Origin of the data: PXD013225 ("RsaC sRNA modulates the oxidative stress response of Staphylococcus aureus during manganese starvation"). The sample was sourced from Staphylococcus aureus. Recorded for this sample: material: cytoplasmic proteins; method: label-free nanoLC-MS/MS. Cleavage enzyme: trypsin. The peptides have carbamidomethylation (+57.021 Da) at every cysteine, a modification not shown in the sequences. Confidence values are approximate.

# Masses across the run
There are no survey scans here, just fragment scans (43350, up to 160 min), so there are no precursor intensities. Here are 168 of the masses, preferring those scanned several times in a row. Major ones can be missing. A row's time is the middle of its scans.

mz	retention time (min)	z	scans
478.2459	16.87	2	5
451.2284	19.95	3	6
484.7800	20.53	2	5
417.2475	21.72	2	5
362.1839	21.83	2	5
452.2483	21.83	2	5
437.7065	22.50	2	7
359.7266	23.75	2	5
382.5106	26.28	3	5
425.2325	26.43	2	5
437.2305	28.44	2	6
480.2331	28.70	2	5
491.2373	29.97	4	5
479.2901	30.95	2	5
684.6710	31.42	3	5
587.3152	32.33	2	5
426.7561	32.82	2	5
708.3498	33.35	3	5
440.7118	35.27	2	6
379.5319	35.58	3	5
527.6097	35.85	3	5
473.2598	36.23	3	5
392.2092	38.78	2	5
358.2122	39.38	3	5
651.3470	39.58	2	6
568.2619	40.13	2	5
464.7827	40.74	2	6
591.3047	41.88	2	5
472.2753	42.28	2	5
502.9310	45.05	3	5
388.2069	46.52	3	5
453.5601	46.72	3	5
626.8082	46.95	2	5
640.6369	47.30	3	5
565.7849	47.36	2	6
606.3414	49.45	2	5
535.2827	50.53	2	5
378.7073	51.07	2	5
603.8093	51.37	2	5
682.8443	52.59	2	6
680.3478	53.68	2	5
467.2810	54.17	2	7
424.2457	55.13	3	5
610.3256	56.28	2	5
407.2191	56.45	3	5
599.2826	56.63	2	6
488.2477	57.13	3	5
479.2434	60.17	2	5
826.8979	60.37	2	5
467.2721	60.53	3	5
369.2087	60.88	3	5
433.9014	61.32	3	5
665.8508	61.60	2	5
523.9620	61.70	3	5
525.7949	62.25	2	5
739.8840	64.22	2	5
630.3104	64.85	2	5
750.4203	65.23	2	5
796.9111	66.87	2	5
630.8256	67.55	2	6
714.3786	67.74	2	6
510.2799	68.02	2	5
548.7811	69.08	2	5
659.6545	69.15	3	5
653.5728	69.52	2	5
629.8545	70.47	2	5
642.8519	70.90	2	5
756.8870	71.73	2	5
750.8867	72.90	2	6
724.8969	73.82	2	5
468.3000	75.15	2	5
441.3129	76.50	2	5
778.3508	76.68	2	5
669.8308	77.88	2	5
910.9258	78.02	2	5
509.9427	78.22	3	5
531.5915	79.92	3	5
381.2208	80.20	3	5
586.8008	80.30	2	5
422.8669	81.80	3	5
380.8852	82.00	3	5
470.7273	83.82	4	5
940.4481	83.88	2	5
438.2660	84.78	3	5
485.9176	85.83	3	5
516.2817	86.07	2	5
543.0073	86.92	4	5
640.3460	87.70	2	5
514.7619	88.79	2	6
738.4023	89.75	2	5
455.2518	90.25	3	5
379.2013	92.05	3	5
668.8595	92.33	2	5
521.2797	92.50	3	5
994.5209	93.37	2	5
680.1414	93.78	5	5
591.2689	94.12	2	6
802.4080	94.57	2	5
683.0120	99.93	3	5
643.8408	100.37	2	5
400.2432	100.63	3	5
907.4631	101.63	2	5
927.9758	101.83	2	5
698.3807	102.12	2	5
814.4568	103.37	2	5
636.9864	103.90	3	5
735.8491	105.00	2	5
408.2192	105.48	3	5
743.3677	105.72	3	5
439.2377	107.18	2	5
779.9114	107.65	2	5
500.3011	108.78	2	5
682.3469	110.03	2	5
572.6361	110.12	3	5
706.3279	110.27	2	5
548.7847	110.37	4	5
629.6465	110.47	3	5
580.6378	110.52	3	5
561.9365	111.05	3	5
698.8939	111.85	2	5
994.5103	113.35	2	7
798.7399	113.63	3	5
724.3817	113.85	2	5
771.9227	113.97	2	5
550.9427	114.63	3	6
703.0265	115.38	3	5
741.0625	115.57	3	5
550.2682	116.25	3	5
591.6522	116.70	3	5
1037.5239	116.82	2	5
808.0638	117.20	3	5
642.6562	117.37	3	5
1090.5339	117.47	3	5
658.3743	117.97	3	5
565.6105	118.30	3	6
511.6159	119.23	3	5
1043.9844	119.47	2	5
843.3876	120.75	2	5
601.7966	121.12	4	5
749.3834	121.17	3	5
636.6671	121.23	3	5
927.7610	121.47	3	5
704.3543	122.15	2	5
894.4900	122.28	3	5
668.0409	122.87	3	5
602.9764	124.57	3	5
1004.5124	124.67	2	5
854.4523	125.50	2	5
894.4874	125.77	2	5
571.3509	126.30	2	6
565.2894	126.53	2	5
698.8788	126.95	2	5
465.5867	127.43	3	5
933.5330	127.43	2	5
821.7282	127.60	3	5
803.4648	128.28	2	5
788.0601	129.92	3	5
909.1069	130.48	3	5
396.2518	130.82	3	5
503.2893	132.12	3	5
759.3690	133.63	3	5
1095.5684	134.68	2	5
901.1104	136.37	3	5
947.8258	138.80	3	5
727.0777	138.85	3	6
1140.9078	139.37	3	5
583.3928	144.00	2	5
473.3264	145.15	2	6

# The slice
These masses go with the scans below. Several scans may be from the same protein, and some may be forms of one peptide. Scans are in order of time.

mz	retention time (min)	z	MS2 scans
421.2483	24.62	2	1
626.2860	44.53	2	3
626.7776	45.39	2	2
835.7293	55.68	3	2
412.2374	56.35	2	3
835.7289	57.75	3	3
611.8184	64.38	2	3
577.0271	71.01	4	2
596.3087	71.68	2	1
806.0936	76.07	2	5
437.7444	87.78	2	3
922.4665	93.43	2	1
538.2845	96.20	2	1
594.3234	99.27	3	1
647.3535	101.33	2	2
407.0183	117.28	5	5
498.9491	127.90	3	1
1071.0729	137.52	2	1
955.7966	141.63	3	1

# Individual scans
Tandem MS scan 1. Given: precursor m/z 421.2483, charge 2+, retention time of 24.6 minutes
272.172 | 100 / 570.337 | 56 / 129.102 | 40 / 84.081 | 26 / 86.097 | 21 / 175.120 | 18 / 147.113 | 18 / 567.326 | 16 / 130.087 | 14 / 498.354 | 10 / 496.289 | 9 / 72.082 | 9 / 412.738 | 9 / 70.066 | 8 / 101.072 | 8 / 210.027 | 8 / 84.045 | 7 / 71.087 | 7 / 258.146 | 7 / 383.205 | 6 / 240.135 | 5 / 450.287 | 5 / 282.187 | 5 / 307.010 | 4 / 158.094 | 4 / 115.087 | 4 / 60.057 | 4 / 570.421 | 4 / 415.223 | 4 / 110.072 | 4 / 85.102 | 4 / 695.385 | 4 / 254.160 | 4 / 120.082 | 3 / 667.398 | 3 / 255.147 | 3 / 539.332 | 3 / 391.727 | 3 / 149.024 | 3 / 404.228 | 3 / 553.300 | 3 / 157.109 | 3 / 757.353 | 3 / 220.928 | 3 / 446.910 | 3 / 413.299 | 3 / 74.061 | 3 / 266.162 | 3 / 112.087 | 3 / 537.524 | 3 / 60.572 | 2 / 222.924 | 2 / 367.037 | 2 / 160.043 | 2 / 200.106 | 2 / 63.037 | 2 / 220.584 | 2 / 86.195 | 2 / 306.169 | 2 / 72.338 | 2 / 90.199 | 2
Peak labels:
| m/z | ion |
|---|---|
| 147.113 | y1 +K |
| 254.160 | b2 +RP |
| 383.205 | b3 +E |
| 496.289 | b4 +I |
| 567.326 | b5 +A |
| 695.385 | b6 +Q |
| 129.102 | y1-18 |
| 130.087 | y1-17 |
| 258.146 | y2-17 |
| 240.135 | b4-17^2 |
| 539.332 | a5 |
| 412.738 | p-17^2 |
| 70.066 | imm P |
| 84.045 | imm E-18 |
| 84.081 | imm K-17 |
| 86.097 | imm L/I |
| 101.072 | imm Q |
| 112.087 | imm R-17 |
Top candidate: RPEIAQK
Confidence in the match: 99%
Source protein: Aldehyde reductase (EIG94_00865, A0A131HRE5)

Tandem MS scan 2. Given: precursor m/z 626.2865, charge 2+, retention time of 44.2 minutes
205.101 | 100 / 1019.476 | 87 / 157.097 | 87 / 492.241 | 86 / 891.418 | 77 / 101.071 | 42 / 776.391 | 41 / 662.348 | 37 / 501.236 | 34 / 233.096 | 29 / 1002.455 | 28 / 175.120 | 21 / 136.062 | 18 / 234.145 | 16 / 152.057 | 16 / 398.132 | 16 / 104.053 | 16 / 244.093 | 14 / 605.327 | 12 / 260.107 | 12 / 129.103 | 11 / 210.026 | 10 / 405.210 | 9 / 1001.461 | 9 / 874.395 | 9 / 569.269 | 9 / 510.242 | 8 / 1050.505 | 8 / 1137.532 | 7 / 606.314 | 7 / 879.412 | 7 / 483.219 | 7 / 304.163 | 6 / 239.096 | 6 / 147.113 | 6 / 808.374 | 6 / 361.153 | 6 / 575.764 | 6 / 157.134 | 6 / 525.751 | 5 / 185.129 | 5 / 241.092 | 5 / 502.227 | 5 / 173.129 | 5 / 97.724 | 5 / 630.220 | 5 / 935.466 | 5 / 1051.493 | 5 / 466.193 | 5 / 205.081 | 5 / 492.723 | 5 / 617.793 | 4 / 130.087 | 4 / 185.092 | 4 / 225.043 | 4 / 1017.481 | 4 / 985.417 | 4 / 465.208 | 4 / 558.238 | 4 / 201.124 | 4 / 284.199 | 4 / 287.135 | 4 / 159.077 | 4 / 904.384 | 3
Peak labels:
| m/z | ion |
|---|---|
| 175.120 | y1 +R |
| 304.163 | y2 +E |
| 405.210 | y3 +T |
| 492.241 | y4 +S |
| 605.327 | y5 +I |
| 662.348 | y6 +G |
| 776.391 | y7 +N |
| 891.418 | y8 +D |
| 1019.476 | y9 +Q |
| 510.242 | y9^2 |
| 575.764 | y10^2 +M |
| 233.096 | b2 +TM |
| 361.153 | b3 +Q |
| 287.135 | y2-17 |
| 874.395 | y8-17 |
| 1001.461 | y9-18 |
| 1002.455 | y9-17 |
| 501.236 | y9-18^2 |
| 630.220 | b6-17 |
| 205.101 | a2 |
| 173.129 | internal IS-28 |
| 201.124 | internal IS |
| 244.093 | internal QD |
| 260.107 | internal MQ |
| 101.071 | imm Q |
| 104.053 | imm M |
Top candidate: TMQDNGISTER
Confidence in the match: 99%
Source protein: Aldehyde reductase (EIG94_00865, A0A131HRE5)

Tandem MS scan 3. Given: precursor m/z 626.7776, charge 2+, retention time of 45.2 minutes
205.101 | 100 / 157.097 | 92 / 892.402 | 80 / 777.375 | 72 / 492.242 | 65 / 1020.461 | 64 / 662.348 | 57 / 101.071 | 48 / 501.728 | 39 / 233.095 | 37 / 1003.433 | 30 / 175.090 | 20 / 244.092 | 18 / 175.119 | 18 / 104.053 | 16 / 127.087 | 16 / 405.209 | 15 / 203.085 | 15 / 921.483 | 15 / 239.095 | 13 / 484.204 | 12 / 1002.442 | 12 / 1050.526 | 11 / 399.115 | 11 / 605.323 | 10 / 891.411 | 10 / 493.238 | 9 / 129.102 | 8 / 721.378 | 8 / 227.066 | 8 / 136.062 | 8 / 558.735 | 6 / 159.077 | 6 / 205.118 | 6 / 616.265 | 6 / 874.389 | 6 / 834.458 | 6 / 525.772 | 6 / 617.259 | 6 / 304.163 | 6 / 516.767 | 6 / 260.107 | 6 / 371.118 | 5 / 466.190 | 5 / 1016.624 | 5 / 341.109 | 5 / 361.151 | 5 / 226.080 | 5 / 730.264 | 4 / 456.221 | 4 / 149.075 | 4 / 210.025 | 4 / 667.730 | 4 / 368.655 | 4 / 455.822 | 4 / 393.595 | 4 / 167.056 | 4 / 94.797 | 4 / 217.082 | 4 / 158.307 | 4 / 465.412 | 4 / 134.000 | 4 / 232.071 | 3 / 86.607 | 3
Relative to scan 2, this peptide measures about 0.98 Da heavier. Shared peaks include that scan's b2, b3, y1, y2, y3, y4, y5 and y6. Moved by the same mass: that scan's y7 to 777.375, y8 to 892.402, y9 to 1020.461.
Peak labels:
| m/z | ion |
|---|---|
| 175.119 | y1 +R |
| 304.163 | y2 +E |
| 405.209 | y3 +T |
| 492.242 | y4 +S |
| 605.323 | y5 +I |
| 662.348 | y6 +G |
| 777.375 | y7 +N[+0.9840] |
| 892.402 | y8 +D |
| 1020.461 | y9 +Q |
| 233.095 | b2 +TM |
| 361.151 | b3 +Q |
| 874.389 | y8-18 |
| 1002.442 | y9-18 |
| 1003.433 | y9-17 |
| 501.728 | y9-18^2 |
| 205.101 | a2 |
| 244.092 | internal QD |
| 260.107 | internal MQ |
| 101.071 | imm Q |
| 104.053 | imm M |
Top candidate: TMQDN[+0.9840]GISTER
Confidence in the match: 99%
Source protein: Aldehyde reductase (EIG94_00865, A0A131HRE5)

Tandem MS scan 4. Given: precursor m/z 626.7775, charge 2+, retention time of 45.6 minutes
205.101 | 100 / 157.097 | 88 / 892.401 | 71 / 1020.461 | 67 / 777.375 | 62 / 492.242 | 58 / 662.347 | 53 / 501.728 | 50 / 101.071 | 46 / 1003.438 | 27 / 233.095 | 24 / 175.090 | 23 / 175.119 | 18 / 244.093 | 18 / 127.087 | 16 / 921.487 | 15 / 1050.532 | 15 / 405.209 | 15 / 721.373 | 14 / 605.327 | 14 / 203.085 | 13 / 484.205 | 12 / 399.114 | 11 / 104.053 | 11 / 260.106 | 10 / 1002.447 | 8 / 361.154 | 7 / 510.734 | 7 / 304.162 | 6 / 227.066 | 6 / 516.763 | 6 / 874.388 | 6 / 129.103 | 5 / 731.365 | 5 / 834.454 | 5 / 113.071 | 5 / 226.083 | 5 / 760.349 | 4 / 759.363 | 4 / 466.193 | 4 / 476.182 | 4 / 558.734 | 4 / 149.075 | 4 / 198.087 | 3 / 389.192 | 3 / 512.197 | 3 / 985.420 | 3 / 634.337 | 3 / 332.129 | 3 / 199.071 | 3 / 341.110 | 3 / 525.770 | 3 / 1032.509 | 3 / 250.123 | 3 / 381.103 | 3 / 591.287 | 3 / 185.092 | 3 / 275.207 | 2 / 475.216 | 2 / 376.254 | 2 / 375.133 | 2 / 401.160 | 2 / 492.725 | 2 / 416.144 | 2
The same precursor as scan 3 and at about the same time. The peaks in common include scan 3's y2, y3, y4, y5, y6, y7, y8 and y9.
Peak labels:
| m/z | ion |
|---|---|
| 175.119 | y1 +R |
| 304.162 | y2 +E |
| 405.209 | y3 +T |
| 492.242 | y4 +S |
| 605.327 | y5 +I |
| 662.347 | y6 +G |
| 777.375 | y7 +N[+0.9840] |
| 389.192 | y7^2 |
| 892.401 | y8 +D |
| 1020.461 | y9 +Q |
| 510.734 | y9^2 |
| 233.095 | b2 +TM |
| 361.154 | b3 +Q |
| 476.182 | b4 +D |
| 475.216 | y4-17 |
| 759.363 | y7-18 |
| 760.349 | y7-17 |
| 874.388 | y8-18 |
| 1002.447 | y9-18 |
| 1003.438 | y9-17 |
| 501.728 | y9-18^2 |
| 205.101 | a2 |
| 244.093 | internal QD |
| 260.106 | internal MQ |
| 375.133 | internal MQD |
| 416.144 | internal QDN[+0.9840]G |
| 101.071 | imm Q |
| 104.053 | imm M |
Top candidate: TMQDN[+0.9840]GISTER
Confidence in the match: 99%
Source protein: Aldehyde reductase (EIG94_00865, A0A131HRE5)

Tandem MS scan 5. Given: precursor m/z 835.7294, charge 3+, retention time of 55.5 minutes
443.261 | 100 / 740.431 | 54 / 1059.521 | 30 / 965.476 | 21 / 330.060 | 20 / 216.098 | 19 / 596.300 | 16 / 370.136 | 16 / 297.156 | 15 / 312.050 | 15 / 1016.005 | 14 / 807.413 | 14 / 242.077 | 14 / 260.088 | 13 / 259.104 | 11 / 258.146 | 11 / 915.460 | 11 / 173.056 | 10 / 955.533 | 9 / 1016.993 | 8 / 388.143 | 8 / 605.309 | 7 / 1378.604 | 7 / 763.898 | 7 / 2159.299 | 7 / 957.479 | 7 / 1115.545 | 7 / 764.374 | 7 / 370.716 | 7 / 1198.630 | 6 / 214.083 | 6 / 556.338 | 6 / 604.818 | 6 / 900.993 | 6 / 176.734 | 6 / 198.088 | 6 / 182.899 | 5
Peak labels:
| m/z | ion |
|---|---|
| 443.261 | y4 |
| 556.338 | y5 +I |
| 740.431 | y7 +PS |
| 370.716 | y7^2 |
| 955.533 | y9 +SQ |
| 1198.630 | y11 +DK |
| 763.898 | y14^2 +NDV |
| 807.413 | y15^2 +S |
| 965.476 | y18^2 +TSQ |
| 1016.005 | y19^2 +T |
| 1059.521 | y20^2 +S |
| 259.104 | b3 +NGS |
| 258.146 | y2-17 |
| 242.077 | b3-17 |
| 370.136 | b4-17 |
| 198.088 | internal SQ-18 |
| 216.098 | internal SQ |
| 297.156 | internal PAQ |
Top candidate: NGSQSTTSQSNDVDKSQPSIPAQK via the M+1 peak
Confidence in the match: 90%
Source protein: Lipase 2 (lip2, P10335)

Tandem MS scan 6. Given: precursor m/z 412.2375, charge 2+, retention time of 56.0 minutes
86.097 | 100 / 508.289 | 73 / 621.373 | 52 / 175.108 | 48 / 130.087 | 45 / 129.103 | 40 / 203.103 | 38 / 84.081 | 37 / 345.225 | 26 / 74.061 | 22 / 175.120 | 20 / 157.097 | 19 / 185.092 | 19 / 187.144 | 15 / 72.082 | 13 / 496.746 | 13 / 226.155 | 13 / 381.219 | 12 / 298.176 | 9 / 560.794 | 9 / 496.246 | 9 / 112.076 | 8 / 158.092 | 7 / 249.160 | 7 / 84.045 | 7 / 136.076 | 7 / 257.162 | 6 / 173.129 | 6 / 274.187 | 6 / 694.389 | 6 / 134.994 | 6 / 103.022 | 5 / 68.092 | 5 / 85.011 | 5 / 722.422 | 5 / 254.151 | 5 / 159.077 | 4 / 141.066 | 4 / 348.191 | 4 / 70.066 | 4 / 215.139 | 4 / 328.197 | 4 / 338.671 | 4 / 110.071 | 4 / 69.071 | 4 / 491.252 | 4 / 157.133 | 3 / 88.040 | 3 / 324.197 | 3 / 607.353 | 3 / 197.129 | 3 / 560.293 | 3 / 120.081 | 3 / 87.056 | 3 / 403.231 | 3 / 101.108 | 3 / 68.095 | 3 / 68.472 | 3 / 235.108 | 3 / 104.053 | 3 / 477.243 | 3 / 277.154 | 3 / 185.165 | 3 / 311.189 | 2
Peak labels:
| m/z | ion |
|---|---|
| 175.120 | y1 +R |
| 274.187 | y2 +V |
| 345.225 | y3 +A |
| 508.289 | y4 +Y |
| 621.373 | y5 +I |
| 311.189 | y5^2 |
| 722.422 | y6 +T |
| 203.103 | b2 +TT |
| 158.092 | y1-17 |
| 257.162 | y2-17 |
| 328.197 | y3-17 |
| 185.092 | b2-18 |
| 298.176 | b3-18 |
| 74.061 | a1 |
| 175.108 | a2 |
| 403.231 | p-18^2 |
| 187.144 | internal TI-28 |
| 197.129 | internal TI-18 |
| 215.139 | internal TI |
| 235.108 | internal YA |
| 249.160 | internal IY-28 |
| 277.154 | internal IY |
| 348.191 | internal IYA |
| 72.082 | imm V |
| 86.097 | imm L/I |
| 136.076 | imm Y |
Top candidate: TTIYAVR
Confidence in the match: 99%
Source protein: ATP-dependent protease subunit HslV (hslV, P65796)

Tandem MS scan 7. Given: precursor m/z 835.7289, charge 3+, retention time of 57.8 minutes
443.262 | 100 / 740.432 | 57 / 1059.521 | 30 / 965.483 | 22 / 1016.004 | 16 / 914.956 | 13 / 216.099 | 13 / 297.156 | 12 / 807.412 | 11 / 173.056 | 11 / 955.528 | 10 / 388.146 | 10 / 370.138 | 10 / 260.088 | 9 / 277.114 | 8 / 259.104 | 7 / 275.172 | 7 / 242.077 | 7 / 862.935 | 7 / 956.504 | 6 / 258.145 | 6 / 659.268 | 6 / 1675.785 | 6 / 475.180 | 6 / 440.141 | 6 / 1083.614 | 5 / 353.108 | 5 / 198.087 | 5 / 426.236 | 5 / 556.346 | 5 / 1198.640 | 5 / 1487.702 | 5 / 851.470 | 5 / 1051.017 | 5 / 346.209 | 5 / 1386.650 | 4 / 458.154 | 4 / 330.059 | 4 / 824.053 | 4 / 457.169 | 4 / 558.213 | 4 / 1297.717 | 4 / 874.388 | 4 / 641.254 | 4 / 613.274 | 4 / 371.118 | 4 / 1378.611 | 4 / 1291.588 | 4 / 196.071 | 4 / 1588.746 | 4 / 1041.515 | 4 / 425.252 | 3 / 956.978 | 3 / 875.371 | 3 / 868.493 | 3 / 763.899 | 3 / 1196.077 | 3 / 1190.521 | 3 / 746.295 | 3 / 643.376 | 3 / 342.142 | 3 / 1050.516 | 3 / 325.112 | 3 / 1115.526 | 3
Peak labels:
| m/z | ion |
|---|---|
| 275.172 | y2 +QK |
| 346.209 | y3 +A |
| 443.262 | y4 +P |
| 556.346 | y5 +I |
| 643.376 | y6 +S |
| 740.432 | y7 +P |
| 868.493 | y8 +Q |
| 955.528 | y9 +S |
| 1083.614 | y10 +K |
| 1198.640 | y11 +D |
| 1297.717 | y12 +V |
| 763.899 | y14^2 +ND |
| 807.412 | y15^2 +S |
| 914.956 | y17^2 +SQ |
| 965.483 | y18^2 +T |
| 1016.004 | y19^2 +T |
| 1059.521 | y20^2 +S |
| 259.104 | b3 +NGS |
| 1115.526 | b22^2 |
| 258.145 | y2-17 |
| 425.252 | y4-18 |
| 426.236 | y4-17 |
| 851.470 | y8-17 |
| 862.935 | y16-17^2 |
| 1050.516 | y20-18^2 |
| 1051.017 | y20-17^2 |
| 242.077 | b3-17 |
| 370.138 | b4-17 |
| 457.169 | b5-17 |
| 558.213 | b6-17 |
| 659.268 | b7-17 |
| 746.295 | b8-17 |
| 198.087 | internal SQ-18 |
| 216.099 | internal SQ |
| 297.156 | internal PAQ |
Top candidate: NGSQSTTSQSNDVDKSQPSIPAQK via the M+1 peak
Confidence in the match: 90%
Source protein: Lipase 2 (lip2, P10335)

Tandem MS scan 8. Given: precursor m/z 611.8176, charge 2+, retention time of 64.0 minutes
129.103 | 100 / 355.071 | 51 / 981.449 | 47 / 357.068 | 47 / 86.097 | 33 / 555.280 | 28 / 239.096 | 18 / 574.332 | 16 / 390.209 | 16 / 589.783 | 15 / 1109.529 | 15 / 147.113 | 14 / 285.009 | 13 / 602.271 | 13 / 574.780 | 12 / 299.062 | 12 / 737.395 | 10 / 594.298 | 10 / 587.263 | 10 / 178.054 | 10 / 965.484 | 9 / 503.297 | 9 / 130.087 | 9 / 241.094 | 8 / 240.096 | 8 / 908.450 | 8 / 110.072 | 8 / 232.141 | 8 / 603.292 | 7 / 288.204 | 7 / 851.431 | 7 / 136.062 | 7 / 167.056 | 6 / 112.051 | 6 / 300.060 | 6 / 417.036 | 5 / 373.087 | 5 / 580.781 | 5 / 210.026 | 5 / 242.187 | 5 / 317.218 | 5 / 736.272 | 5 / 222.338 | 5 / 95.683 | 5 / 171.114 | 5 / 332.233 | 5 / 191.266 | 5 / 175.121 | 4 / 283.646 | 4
Peak labels:
| m/z | ion |
|---|---|
| 175.121 | y1 +R |
| 232.141 | y2 +G |
| 390.209 | y4 +SA |
| 503.297 | y5 +L |
| 574.332 | y6 +A |
| 737.395 | y7 +Y |
| 851.431 | y8 +N |
| 908.450 | y9 +G |
| 965.484 | y10 +G |
| 1109.529 | y12 +GS |
| 555.280 | y12^2 |
| 171.114 | b2 +IG |
| 603.292 | p-17^2 |
| 86.097 | imm L/I |
Top candidate: IGSGGNYALSAGR
Confidence in the match: 90%
Source protein: ATP-dependent protease subunit HslV (hslV, P65796)

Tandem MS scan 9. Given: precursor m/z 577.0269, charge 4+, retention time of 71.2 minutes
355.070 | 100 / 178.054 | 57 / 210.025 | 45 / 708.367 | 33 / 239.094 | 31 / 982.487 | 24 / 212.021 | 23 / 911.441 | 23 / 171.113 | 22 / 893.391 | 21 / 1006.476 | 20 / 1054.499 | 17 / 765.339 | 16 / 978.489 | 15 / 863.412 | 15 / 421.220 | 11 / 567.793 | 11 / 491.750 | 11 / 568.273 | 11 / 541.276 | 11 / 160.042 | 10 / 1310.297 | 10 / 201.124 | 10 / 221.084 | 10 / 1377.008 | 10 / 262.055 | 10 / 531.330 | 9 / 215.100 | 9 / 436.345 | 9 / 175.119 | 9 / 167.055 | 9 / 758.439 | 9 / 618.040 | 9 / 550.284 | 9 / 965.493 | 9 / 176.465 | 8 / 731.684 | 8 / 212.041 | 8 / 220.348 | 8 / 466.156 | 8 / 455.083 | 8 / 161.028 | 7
Peak labels: -
Top candidate: no peptide assigned

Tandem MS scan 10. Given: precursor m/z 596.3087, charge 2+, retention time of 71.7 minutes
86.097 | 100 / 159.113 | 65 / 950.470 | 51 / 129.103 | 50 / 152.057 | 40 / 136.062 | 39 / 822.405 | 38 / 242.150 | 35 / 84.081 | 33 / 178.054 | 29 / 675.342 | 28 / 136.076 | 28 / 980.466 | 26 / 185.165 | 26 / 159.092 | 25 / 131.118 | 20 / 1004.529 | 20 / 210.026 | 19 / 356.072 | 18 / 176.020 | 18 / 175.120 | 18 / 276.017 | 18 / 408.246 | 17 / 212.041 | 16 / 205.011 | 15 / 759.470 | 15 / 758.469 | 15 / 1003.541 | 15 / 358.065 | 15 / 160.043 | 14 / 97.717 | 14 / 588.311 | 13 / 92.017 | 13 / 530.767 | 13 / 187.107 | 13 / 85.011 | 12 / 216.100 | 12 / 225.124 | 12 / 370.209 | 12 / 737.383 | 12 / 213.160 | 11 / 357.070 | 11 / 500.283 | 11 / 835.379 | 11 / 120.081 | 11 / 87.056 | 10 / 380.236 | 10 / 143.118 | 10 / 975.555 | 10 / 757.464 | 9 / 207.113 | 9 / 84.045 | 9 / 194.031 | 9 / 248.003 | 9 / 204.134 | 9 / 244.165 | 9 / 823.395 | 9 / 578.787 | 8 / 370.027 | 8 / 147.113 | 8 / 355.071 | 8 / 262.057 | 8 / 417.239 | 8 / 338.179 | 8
Peak labels:
| m/z | ion |
|---|---|
| 175.120 | y1 +R |
| 588.311 | y5 |
| 675.342 | y6 +S |
| 338.179 | y6^2 |
| 822.405 | y7 +F |
| 950.470 | y8 +Q |
| 242.150 | b2 +LQ |
| 370.209 | b3 +Q |
| 530.767 | y9-18^2 |
| 225.124 | b2-17 |
| 84.045 | imm E-18 |
| 86.097 | imm L/I |
| 87.056 | imm N |
| 120.081 | imm F |
Top candidate: LQQFSGNLER
Confidence in the match: 99%
Source protein: ATP-dependent protease subunit HslV (hslV, P65796)

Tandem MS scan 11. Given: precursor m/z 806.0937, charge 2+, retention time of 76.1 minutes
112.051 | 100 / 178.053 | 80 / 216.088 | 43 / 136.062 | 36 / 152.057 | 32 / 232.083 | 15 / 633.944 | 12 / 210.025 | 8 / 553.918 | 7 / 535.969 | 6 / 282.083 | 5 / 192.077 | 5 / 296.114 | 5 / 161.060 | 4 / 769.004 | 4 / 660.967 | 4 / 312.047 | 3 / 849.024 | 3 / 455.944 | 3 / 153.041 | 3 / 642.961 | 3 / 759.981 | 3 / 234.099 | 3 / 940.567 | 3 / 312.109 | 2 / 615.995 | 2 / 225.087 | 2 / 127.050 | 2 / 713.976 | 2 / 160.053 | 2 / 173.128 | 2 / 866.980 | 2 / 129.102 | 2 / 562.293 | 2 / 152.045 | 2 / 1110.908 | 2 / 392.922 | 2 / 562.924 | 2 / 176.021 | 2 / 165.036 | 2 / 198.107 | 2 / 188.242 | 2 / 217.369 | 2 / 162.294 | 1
Peak labels: -
Top candidate: no peptide assigned

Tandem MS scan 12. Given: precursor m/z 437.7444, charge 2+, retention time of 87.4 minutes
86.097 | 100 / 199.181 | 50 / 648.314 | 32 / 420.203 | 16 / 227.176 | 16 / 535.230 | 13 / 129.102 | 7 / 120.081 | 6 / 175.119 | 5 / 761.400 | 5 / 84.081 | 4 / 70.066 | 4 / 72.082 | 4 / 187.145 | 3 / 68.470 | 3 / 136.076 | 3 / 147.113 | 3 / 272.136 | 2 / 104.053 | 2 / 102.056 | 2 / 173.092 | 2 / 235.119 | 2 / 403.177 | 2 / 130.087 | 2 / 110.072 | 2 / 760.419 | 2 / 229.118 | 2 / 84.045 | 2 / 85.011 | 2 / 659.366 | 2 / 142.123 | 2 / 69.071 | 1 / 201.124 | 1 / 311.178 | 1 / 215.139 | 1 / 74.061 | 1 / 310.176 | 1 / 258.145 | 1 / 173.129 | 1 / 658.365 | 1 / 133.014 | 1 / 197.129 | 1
Peak labels:
| m/z | ion |
|---|---|
| 175.119 | y1 +R |
| 420.203 | y3 +MN |
| 535.230 | y4 +D |
| 648.314 | y5 +L |
| 761.400 | y6 +L |
| 227.176 | b2 +LL |
| 272.136 | y2-17 |
| 403.177 | y3-17 |
| 199.181 | a2 |
| 201.124 | internal LD-28 |
| 229.118 | internal LD |
| 86.097 | imm L/I |
| 104.053 | imm M |
Top candidate: LLLDMNR
Confidence in the match: 99%
Source protein: Aldehyde reductase (EIG94_00865, A0A131HRE5)

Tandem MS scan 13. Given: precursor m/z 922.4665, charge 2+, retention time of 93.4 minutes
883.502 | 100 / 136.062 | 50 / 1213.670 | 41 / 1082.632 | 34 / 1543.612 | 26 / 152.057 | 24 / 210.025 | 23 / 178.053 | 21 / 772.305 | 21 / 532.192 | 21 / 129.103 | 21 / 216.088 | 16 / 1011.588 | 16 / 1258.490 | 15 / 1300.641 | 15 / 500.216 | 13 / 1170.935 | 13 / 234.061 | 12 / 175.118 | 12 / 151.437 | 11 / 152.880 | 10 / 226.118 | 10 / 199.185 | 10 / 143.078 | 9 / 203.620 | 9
Peak labels:
| m/z | ion |
|---|---|
| 175.118 | y1 +R |
| 883.502 | y8 |
| 1011.588 | y9 +K |
| 1082.632 | y10 +A |
| 1213.670 | y11 +M |
| 532.192 | b5 |
Top candidate: TDDAEVMAKPAIEGIQR
Confidence in the match: 90%
Source protein: Aldehyde reductase (EIG94_00865, A0A131HRE5)

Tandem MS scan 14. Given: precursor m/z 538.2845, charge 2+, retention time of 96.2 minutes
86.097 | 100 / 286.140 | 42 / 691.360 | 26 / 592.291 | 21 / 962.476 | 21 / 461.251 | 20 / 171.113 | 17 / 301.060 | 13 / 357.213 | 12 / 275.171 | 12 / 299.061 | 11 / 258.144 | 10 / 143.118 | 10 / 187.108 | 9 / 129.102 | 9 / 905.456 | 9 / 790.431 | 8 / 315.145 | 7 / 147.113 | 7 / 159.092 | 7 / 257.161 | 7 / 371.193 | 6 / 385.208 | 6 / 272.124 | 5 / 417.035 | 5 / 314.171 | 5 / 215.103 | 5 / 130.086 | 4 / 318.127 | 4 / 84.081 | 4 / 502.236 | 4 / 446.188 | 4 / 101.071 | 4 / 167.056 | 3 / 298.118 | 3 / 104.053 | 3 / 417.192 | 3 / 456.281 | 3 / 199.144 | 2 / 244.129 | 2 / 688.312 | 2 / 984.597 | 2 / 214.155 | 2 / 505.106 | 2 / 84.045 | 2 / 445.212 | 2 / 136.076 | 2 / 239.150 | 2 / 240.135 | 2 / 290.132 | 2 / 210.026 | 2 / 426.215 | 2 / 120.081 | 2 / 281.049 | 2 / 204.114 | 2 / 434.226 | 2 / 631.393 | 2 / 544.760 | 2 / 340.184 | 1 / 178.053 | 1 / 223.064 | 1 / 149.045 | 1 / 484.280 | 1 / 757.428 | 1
Peak labels:
| m/z | ion |
|---|---|
| 147.113 | y1 +K |
| 275.171 | y2 +Q |
| 461.251 | y3 +W |
| 592.291 | y4 +M |
| 691.360 | y5 +V |
| 790.431 | y6 +V |
| 905.456 | y7 +D |
| 962.476 | y8 +G |
| 171.113 | b2 +LG |
| 286.140 | b3 +D |
| 385.208 | b4 +V |
| 484.280 | b5 +V |
| 129.102 | y1-18 |
| 130.086 | y1-17 |
| 257.161 | y2-18 |
| 143.118 | a2 |
| 258.144 | a3 |
| 357.213 | a4 |
| 456.281 | a5 |
| 187.108 | internal DV-28 |
| 199.144 | internal VV |
| 215.103 | internal DV |
| 272.124 | internal GDV |
| 290.132 | internal MW-28 |
| 314.171 | internal DVV |
| 315.145 | internal WQ |
| 318.127 | internal MW |
| 371.193 | internal GDVV |
| 445.212 | internal DVVM |
| 446.188 | internal MWQ |
| 84.045 | imm Q-17 |
| 84.081 | imm K-17 |
| 86.097 | imm L/I |
| 101.071 | imm Q |
| 104.053 | imm M |
| 159.092 | imm W |
Top candidate: LGDVVMWQK
Confidence in the match: 99%
Source protein: D-glycerate dehydrogenase (D7S40_00145, A0A641A9L1)

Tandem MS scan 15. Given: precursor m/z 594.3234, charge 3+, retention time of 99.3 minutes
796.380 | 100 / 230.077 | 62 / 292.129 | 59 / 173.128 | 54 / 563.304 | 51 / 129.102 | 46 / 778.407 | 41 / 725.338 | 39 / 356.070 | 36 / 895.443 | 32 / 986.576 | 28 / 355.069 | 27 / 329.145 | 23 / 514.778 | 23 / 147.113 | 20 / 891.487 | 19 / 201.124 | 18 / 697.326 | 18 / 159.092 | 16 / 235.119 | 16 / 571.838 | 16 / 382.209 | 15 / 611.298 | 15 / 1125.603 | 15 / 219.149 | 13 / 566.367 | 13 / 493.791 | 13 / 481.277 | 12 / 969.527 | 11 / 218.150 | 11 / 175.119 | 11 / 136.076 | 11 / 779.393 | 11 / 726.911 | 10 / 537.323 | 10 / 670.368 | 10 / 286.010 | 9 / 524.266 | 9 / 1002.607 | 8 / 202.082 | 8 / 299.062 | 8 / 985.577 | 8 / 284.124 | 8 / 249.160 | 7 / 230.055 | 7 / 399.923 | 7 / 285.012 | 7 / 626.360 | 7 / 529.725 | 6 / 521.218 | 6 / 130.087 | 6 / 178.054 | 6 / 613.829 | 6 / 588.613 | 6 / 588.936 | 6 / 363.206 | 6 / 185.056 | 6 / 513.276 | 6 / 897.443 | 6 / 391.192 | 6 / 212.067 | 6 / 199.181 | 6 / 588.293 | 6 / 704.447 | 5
Peak labels:
| m/z | ion |
|---|---|
| 175.119 | y1 +R |
| 778.407 | y8 |
| 891.487 | y9 +I |
| 514.778 | y10^2 +H |
| 1125.603 | y11 +P |
| 613.829 | y12^2 +T |
| 670.368 | y13^2 +I |
| 726.911 | y14^2 +L |
| 230.077 | b2 +DN |
| 329.145 | b3 +V |
| 212.067 | b2-18 |
| 202.082 | a2 |
Top candidate: DNVLITPHIGSASVTTR
Confidence in the match: 99%
Source protein: D-glycerate dehydrogenase (D7S40_00145, A0A641A9L1)
Apparently also in the isolation window: SGFVANSFAMR, charge 2, m/z 593.79; its peaks: b3 292.129, y4 524.266, y5 611.298, y6 725.338, y7 796.380, y8 895.443

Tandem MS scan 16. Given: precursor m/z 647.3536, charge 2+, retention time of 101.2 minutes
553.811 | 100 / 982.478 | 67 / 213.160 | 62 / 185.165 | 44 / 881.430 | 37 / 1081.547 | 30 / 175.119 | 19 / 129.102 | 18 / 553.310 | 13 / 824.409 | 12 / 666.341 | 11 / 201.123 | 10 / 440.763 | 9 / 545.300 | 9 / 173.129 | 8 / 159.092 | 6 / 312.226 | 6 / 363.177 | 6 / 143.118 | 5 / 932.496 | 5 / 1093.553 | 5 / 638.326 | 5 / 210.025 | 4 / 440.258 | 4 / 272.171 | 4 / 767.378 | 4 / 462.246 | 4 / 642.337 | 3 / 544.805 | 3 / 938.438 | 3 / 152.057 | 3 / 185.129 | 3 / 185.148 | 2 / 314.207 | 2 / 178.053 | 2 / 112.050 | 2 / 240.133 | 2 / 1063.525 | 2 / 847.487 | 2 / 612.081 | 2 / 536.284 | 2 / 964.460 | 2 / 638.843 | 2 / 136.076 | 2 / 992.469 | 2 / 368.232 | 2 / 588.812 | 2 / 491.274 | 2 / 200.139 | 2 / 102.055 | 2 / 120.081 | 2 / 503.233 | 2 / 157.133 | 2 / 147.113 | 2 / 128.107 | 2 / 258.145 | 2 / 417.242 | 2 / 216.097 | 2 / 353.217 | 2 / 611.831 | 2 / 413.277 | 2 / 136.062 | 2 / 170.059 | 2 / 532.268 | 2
Peak labels:
| m/z | ion |
|---|---|
| 175.119 | y1 +R |
| 363.177 | y3 +GM |
| 462.246 | y4 +V |
| 666.341 | y6 +GF |
| 824.409 | y8 +GT |
| 881.430 | y9 +G |
| 982.478 | y10 +T |
| 1081.547 | y11 +V |
| 213.160 | b2 +VL |
| 312.226 | b3 +V |
| 413.277 | b4 +T |
| 964.460 | y10-18 |
| 532.268 | y11-18^2 |
| 588.812 | y12-18^2 |
| 185.165 | a2 |
| 638.843 | p-17^2 |
| 173.129 | internal VT-28 |
| 201.123 | internal VT |
| 216.097 | internal TGG |
| 240.133 | internal VTG-18 |
| 258.145 | internal VTG |
| 314.207 | internal LVT |
| 120.081 | imm F |
Top candidate: VLVTGGTGFVGMR
Confidence in the match: 99%
Source protein: Aldehyde reductase (EIG94_00865, A0A131HRE5)

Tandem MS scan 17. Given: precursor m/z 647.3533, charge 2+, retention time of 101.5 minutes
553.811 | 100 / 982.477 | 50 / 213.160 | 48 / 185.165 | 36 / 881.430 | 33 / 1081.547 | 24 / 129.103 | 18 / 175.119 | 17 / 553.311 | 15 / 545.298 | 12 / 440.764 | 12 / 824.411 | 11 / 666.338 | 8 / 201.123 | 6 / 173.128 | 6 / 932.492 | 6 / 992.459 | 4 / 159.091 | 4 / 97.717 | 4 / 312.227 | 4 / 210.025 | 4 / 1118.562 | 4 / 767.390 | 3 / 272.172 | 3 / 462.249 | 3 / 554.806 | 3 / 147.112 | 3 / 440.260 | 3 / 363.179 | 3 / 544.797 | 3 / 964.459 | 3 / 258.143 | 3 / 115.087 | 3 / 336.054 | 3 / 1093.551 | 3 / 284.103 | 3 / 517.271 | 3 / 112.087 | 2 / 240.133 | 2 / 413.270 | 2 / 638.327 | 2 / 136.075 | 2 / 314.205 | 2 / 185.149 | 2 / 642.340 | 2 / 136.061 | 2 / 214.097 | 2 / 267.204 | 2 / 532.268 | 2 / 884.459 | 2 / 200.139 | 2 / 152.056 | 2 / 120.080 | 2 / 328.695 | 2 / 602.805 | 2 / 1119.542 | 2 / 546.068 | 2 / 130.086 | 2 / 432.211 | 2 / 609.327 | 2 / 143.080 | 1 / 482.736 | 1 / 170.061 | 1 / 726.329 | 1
Same precursor as scan 16 and at about the same time. Shared peaks include that scan's y1, y3, y4, y6, y8, y9, y10 and y11.
Peak labels:
| m/z | ion |
|---|---|
| 175.119 | y1 +R |
| 363.179 | y3 +GM |
| 462.249 | y4 +V |
| 666.338 | y6 +GF |
| 767.390 | y7 +T |
| 824.411 | y8 +G |
| 881.430 | y9 +G |
| 982.477 | y10 +T |
| 1081.547 | y11 +V |
| 213.160 | b2 +VL |
| 312.227 | b3 +V |
| 432.211 | y9-18^2 |
| 964.459 | y10-18 |
| 482.736 | y10-18^2 |
| 532.268 | y11-18^2 |
| 185.165 | a2 |
| 173.128 | internal VT-28 |
| 201.123 | internal VT |
| 240.133 | internal VTG-18 |
| 258.143 | internal VTG |
| 314.205 | internal LVT |
| 112.087 | imm R-17 |
| 120.080 | imm F |
Top candidate: VLVTGGTGFVGMR
Confidence in the match: 99%
Source protein: Aldehyde reductase (EIG94_00865, A0A131HRE5)

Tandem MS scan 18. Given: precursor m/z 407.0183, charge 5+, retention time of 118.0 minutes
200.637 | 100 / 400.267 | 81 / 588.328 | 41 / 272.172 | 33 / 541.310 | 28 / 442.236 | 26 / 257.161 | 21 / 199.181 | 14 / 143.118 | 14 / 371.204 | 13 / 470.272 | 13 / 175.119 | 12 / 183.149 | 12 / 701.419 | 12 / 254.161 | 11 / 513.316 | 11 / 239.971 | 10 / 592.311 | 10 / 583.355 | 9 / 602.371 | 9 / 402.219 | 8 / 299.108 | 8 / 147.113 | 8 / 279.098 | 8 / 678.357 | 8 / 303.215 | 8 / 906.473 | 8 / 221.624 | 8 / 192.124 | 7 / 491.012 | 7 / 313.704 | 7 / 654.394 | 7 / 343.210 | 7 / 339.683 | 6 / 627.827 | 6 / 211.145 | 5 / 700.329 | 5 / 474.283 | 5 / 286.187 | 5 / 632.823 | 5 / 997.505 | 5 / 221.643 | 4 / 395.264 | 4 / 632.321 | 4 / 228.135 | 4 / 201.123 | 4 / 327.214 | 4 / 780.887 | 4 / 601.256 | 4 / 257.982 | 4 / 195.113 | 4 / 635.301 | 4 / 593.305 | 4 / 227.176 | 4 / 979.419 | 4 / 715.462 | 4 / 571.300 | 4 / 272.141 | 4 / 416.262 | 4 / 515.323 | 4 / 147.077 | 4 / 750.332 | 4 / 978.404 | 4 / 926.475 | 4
Peak labels: -
Top candidate: none found

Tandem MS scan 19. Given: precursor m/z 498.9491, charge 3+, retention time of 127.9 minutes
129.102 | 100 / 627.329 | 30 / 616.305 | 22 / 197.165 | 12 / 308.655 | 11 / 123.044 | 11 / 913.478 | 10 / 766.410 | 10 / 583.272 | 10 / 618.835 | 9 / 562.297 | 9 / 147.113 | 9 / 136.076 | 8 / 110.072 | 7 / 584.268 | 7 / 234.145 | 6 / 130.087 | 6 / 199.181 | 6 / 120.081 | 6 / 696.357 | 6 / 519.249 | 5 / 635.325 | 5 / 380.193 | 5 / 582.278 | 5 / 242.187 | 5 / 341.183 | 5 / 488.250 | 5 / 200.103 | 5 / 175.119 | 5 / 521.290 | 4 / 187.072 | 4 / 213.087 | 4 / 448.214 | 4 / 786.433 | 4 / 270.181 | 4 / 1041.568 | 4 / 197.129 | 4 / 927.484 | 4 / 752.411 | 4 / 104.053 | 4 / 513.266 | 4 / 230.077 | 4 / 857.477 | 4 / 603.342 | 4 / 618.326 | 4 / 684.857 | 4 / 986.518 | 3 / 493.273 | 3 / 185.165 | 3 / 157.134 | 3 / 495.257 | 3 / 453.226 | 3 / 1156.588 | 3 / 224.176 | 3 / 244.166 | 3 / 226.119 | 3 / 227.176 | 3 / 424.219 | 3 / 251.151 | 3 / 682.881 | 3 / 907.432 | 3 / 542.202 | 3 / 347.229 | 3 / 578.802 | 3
Peak labels:
| m/z | ion |
|---|---|
| 147.113 | y1 +K |
| 234.145 | y2 +S |
| 347.229 | y3 +L |
| 603.342 | y5 +QQ |
| 766.410 | y6 +Y |
| 913.478 | y7 +F |
| 1041.568 | y8 +K |
| 521.290 | y8^2 |
| 1156.588 | y9 +D |
| 578.802 | y9^2 |
| 627.329 | y10^2 +P |
| 242.187 | b2 +KI |
| 129.102 | y1-18 |
| 130.087 | y1-17 |
| 618.326 | y10-18^2 |
| 224.176 | b2-18 |
| 493.273 | p-17^3 |
| 341.183 | internal PDK |
| 488.250 | internal PDKF |
| 120.081 | imm F |
| 136.076 | imm Y |
Top candidate: KIPDKFYQQLSK
Confidence in the match: 99%
Source protein: D-glycerate dehydrogenase (D7S40_00145, A0A641A9L1)
Apparently also in the isolation window: MKLHELKPAEGSR, charge 3, m/z 499.27; its peaks: y1 175.119, y4 448.214, y5 519.249, y6 616.305, b6 752.411

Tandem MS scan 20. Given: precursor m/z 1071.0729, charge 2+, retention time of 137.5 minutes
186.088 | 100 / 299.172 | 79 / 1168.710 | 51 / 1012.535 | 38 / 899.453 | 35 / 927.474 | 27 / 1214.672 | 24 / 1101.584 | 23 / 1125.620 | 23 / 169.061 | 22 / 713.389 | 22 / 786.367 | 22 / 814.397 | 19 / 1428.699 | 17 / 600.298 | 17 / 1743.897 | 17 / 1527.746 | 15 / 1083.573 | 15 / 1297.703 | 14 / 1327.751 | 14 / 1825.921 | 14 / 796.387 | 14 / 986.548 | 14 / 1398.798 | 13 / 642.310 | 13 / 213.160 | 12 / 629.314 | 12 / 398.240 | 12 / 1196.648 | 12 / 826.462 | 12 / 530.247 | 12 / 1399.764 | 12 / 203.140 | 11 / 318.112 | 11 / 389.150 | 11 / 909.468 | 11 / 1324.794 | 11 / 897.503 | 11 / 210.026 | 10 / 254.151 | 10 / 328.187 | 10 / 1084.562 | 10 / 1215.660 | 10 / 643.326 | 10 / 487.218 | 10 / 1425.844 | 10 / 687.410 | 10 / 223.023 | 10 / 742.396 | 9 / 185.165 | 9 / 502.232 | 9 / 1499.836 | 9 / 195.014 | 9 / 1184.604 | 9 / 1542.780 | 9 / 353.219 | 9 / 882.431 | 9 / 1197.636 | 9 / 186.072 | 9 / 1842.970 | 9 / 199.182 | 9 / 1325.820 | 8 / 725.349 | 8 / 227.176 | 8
Peak labels:
| m/z | ion |
|---|---|
| 203.140 | y2 +LA |
| 687.410 | y6 |
| 986.548 | y9 +ALD |
| 1101.584 | y10 +D |
| 1214.672 | y11 +I |
| 1327.751 | y12 +L |
| 1398.798 | y13 +A |
| 1499.836 | y14 +T |
| 1743.897 | y16 +DE |
| 1842.970 | y17 +V |
| 186.088 | b2 +GQ |
| 299.172 | b3 +I |
| 398.240 | b4 +V |
| 642.310 | b6 +DE |
| 814.397 | b8 +TA |
| 927.474 | b9 +L |
| 1825.921 | b17 |
| 897.503 | y8-18 |
| 1083.573 | y10-18 |
| 1084.562 | y10-17 |
| 1196.648 | y11-18 |
| 1197.636 | y11-17 |
| 169.061 | b2-17 |
| 725.349 | b7-18 |
| 796.387 | b8-18 |
| 909.468 | b9-18 |
| 185.165 | internal IV-28 |
| 199.182 | internal LI-28 |
| 213.160 | internal IV |
| 227.176 | internal LI |
| 328.187 | internal IVD |
| 487.218 | internal DNKE |
Top candidate: GQIVDETALIDALDNKEILA
Confidence in the match: 99%
Source protein: D-glycerate dehydrogenase (D7S40_00145, A0A641A9L1)

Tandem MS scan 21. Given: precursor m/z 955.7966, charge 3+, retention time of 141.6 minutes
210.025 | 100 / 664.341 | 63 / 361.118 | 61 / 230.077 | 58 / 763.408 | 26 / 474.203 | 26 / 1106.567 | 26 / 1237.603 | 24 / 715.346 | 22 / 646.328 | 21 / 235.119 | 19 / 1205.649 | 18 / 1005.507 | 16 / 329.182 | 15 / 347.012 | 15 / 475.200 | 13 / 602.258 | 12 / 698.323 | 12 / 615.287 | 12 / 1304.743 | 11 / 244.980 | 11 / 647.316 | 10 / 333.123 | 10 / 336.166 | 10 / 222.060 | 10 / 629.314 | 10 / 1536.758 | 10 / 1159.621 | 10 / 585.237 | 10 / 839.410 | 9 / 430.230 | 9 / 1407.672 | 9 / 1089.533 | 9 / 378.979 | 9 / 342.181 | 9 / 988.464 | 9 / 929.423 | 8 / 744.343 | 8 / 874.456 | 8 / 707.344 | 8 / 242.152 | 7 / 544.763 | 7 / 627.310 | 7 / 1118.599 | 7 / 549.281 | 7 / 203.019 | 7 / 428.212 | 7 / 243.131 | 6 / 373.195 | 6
Peak labels:
| m/z | ion |
|---|---|
| 329.182 | y3 +PVN |
| 430.230 | y4 +T |
| 664.341 | y6 +PH |
| 763.408 | y7 +V |
| 1005.507 | y9 +NQ |
| 1106.567 | y10 +T |
| 1237.603 | y11 +M |
| 1536.758 | y14 +EAV |
| 230.077 | b2 +DN |
| 361.118 | b3 +M |
| 474.203 | b4 +I |
| 602.258 | b5 +Q |
| 715.346 | b6 +L |
| 988.464 | b8 +CI |
| 549.281 | y5-18 |
| 646.328 | y6-18 |
| 647.316 | y6-17 |
| 1089.533 | y10-17 |
| 585.237 | b5-17 |
| 698.323 | b6-17 |
| 333.123 | a3 |
| 235.119 | internal PH |
| 242.152 | internal IQ |
| 336.166 | internal PHT |
| 342.181 | internal INN |
| 428.212 | internal NIEA |
| 475.200 | internal MTNQ |
Top candidate: DNMIQLCINNIEAVMTNQVPHTPVN
Confidence in the match: 99%
Source protein: D-glycerate dehydrogenase (D7S40_00145, A0A641A9L1)

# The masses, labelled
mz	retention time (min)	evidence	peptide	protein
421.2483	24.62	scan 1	RPEIAQK	Aldehyde reductase (A0A131HRE5)
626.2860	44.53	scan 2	TMQDNGISTER	Aldehyde reductase (A0A131HRE5)
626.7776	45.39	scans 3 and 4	TMQDN[+0.9840]GISTER	Aldehyde reductase (A0A131HRE5)
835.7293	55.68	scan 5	NGSQSTTSQSNDVDKSQPSIPAQK via the M+1 peak	lip2
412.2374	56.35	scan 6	TTIYAVR	hslV
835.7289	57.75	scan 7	NGSQSTTSQSNDVDKSQPSIPAQK via the M+1 peak	lip2
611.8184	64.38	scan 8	IGSGGNYALSAGR	hslV
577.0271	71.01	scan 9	unassigned	-
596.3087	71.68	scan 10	LQQFSGNLER	hslV
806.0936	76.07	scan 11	unassigned	-
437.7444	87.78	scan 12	LLLDMNR	Aldehyde reductase (A0A131HRE5)
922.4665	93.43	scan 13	TDDAEVMAKPAIEGIQR	Aldehyde reductase (A0A131HRE5)
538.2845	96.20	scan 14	LGDVVMWQK	D-glycerate dehydrogenase (A0A641A9L1)
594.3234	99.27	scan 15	DNVLITPHIGSASVTTR	D-glycerate dehydrogenase (A0A641A9L1)
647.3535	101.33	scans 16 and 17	VLVTGGTGFVGMR	Aldehyde reductase (A0A131HRE5)
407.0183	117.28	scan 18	unassigned	-
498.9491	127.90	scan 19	KIPDKFYQQLSK	D-glycerate dehydrogenase (A0A641A9L1)
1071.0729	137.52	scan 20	GQIVDETALIDALDNKEILA	D-glycerate dehydrogenase (A0A641A9L1)
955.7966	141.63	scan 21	DNMIQLCINNIEAVMTNQVPHTPVN	D-glycerate dehydrogenase (A0A641A9L1)

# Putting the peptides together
- Scans 1, 2, 3, 4, 12, 13, 16 and 17: 5 peptides of Aldehyde reductase (EIG94_00865, A0A131HRE5). These scans cover residues 5-17, 45-55, 91-107, 267-273 and 299-305 of its 341 residues.
- Scans 6, 8 and 10: 3 peptides of ATP-dependent protease subunit HslV (hslV, P65796). These scans cover residues 9-15, 73-82 and 131-143 of its 181 residues.
- Scans 14, 15, 19, 20 and 21: 5 peptides of D-glycerate dehydrogenase (D7S40_00145, A0A641A9L1). These scans cover residues 9-29, 238-257 and 278-319 of its 319 residues.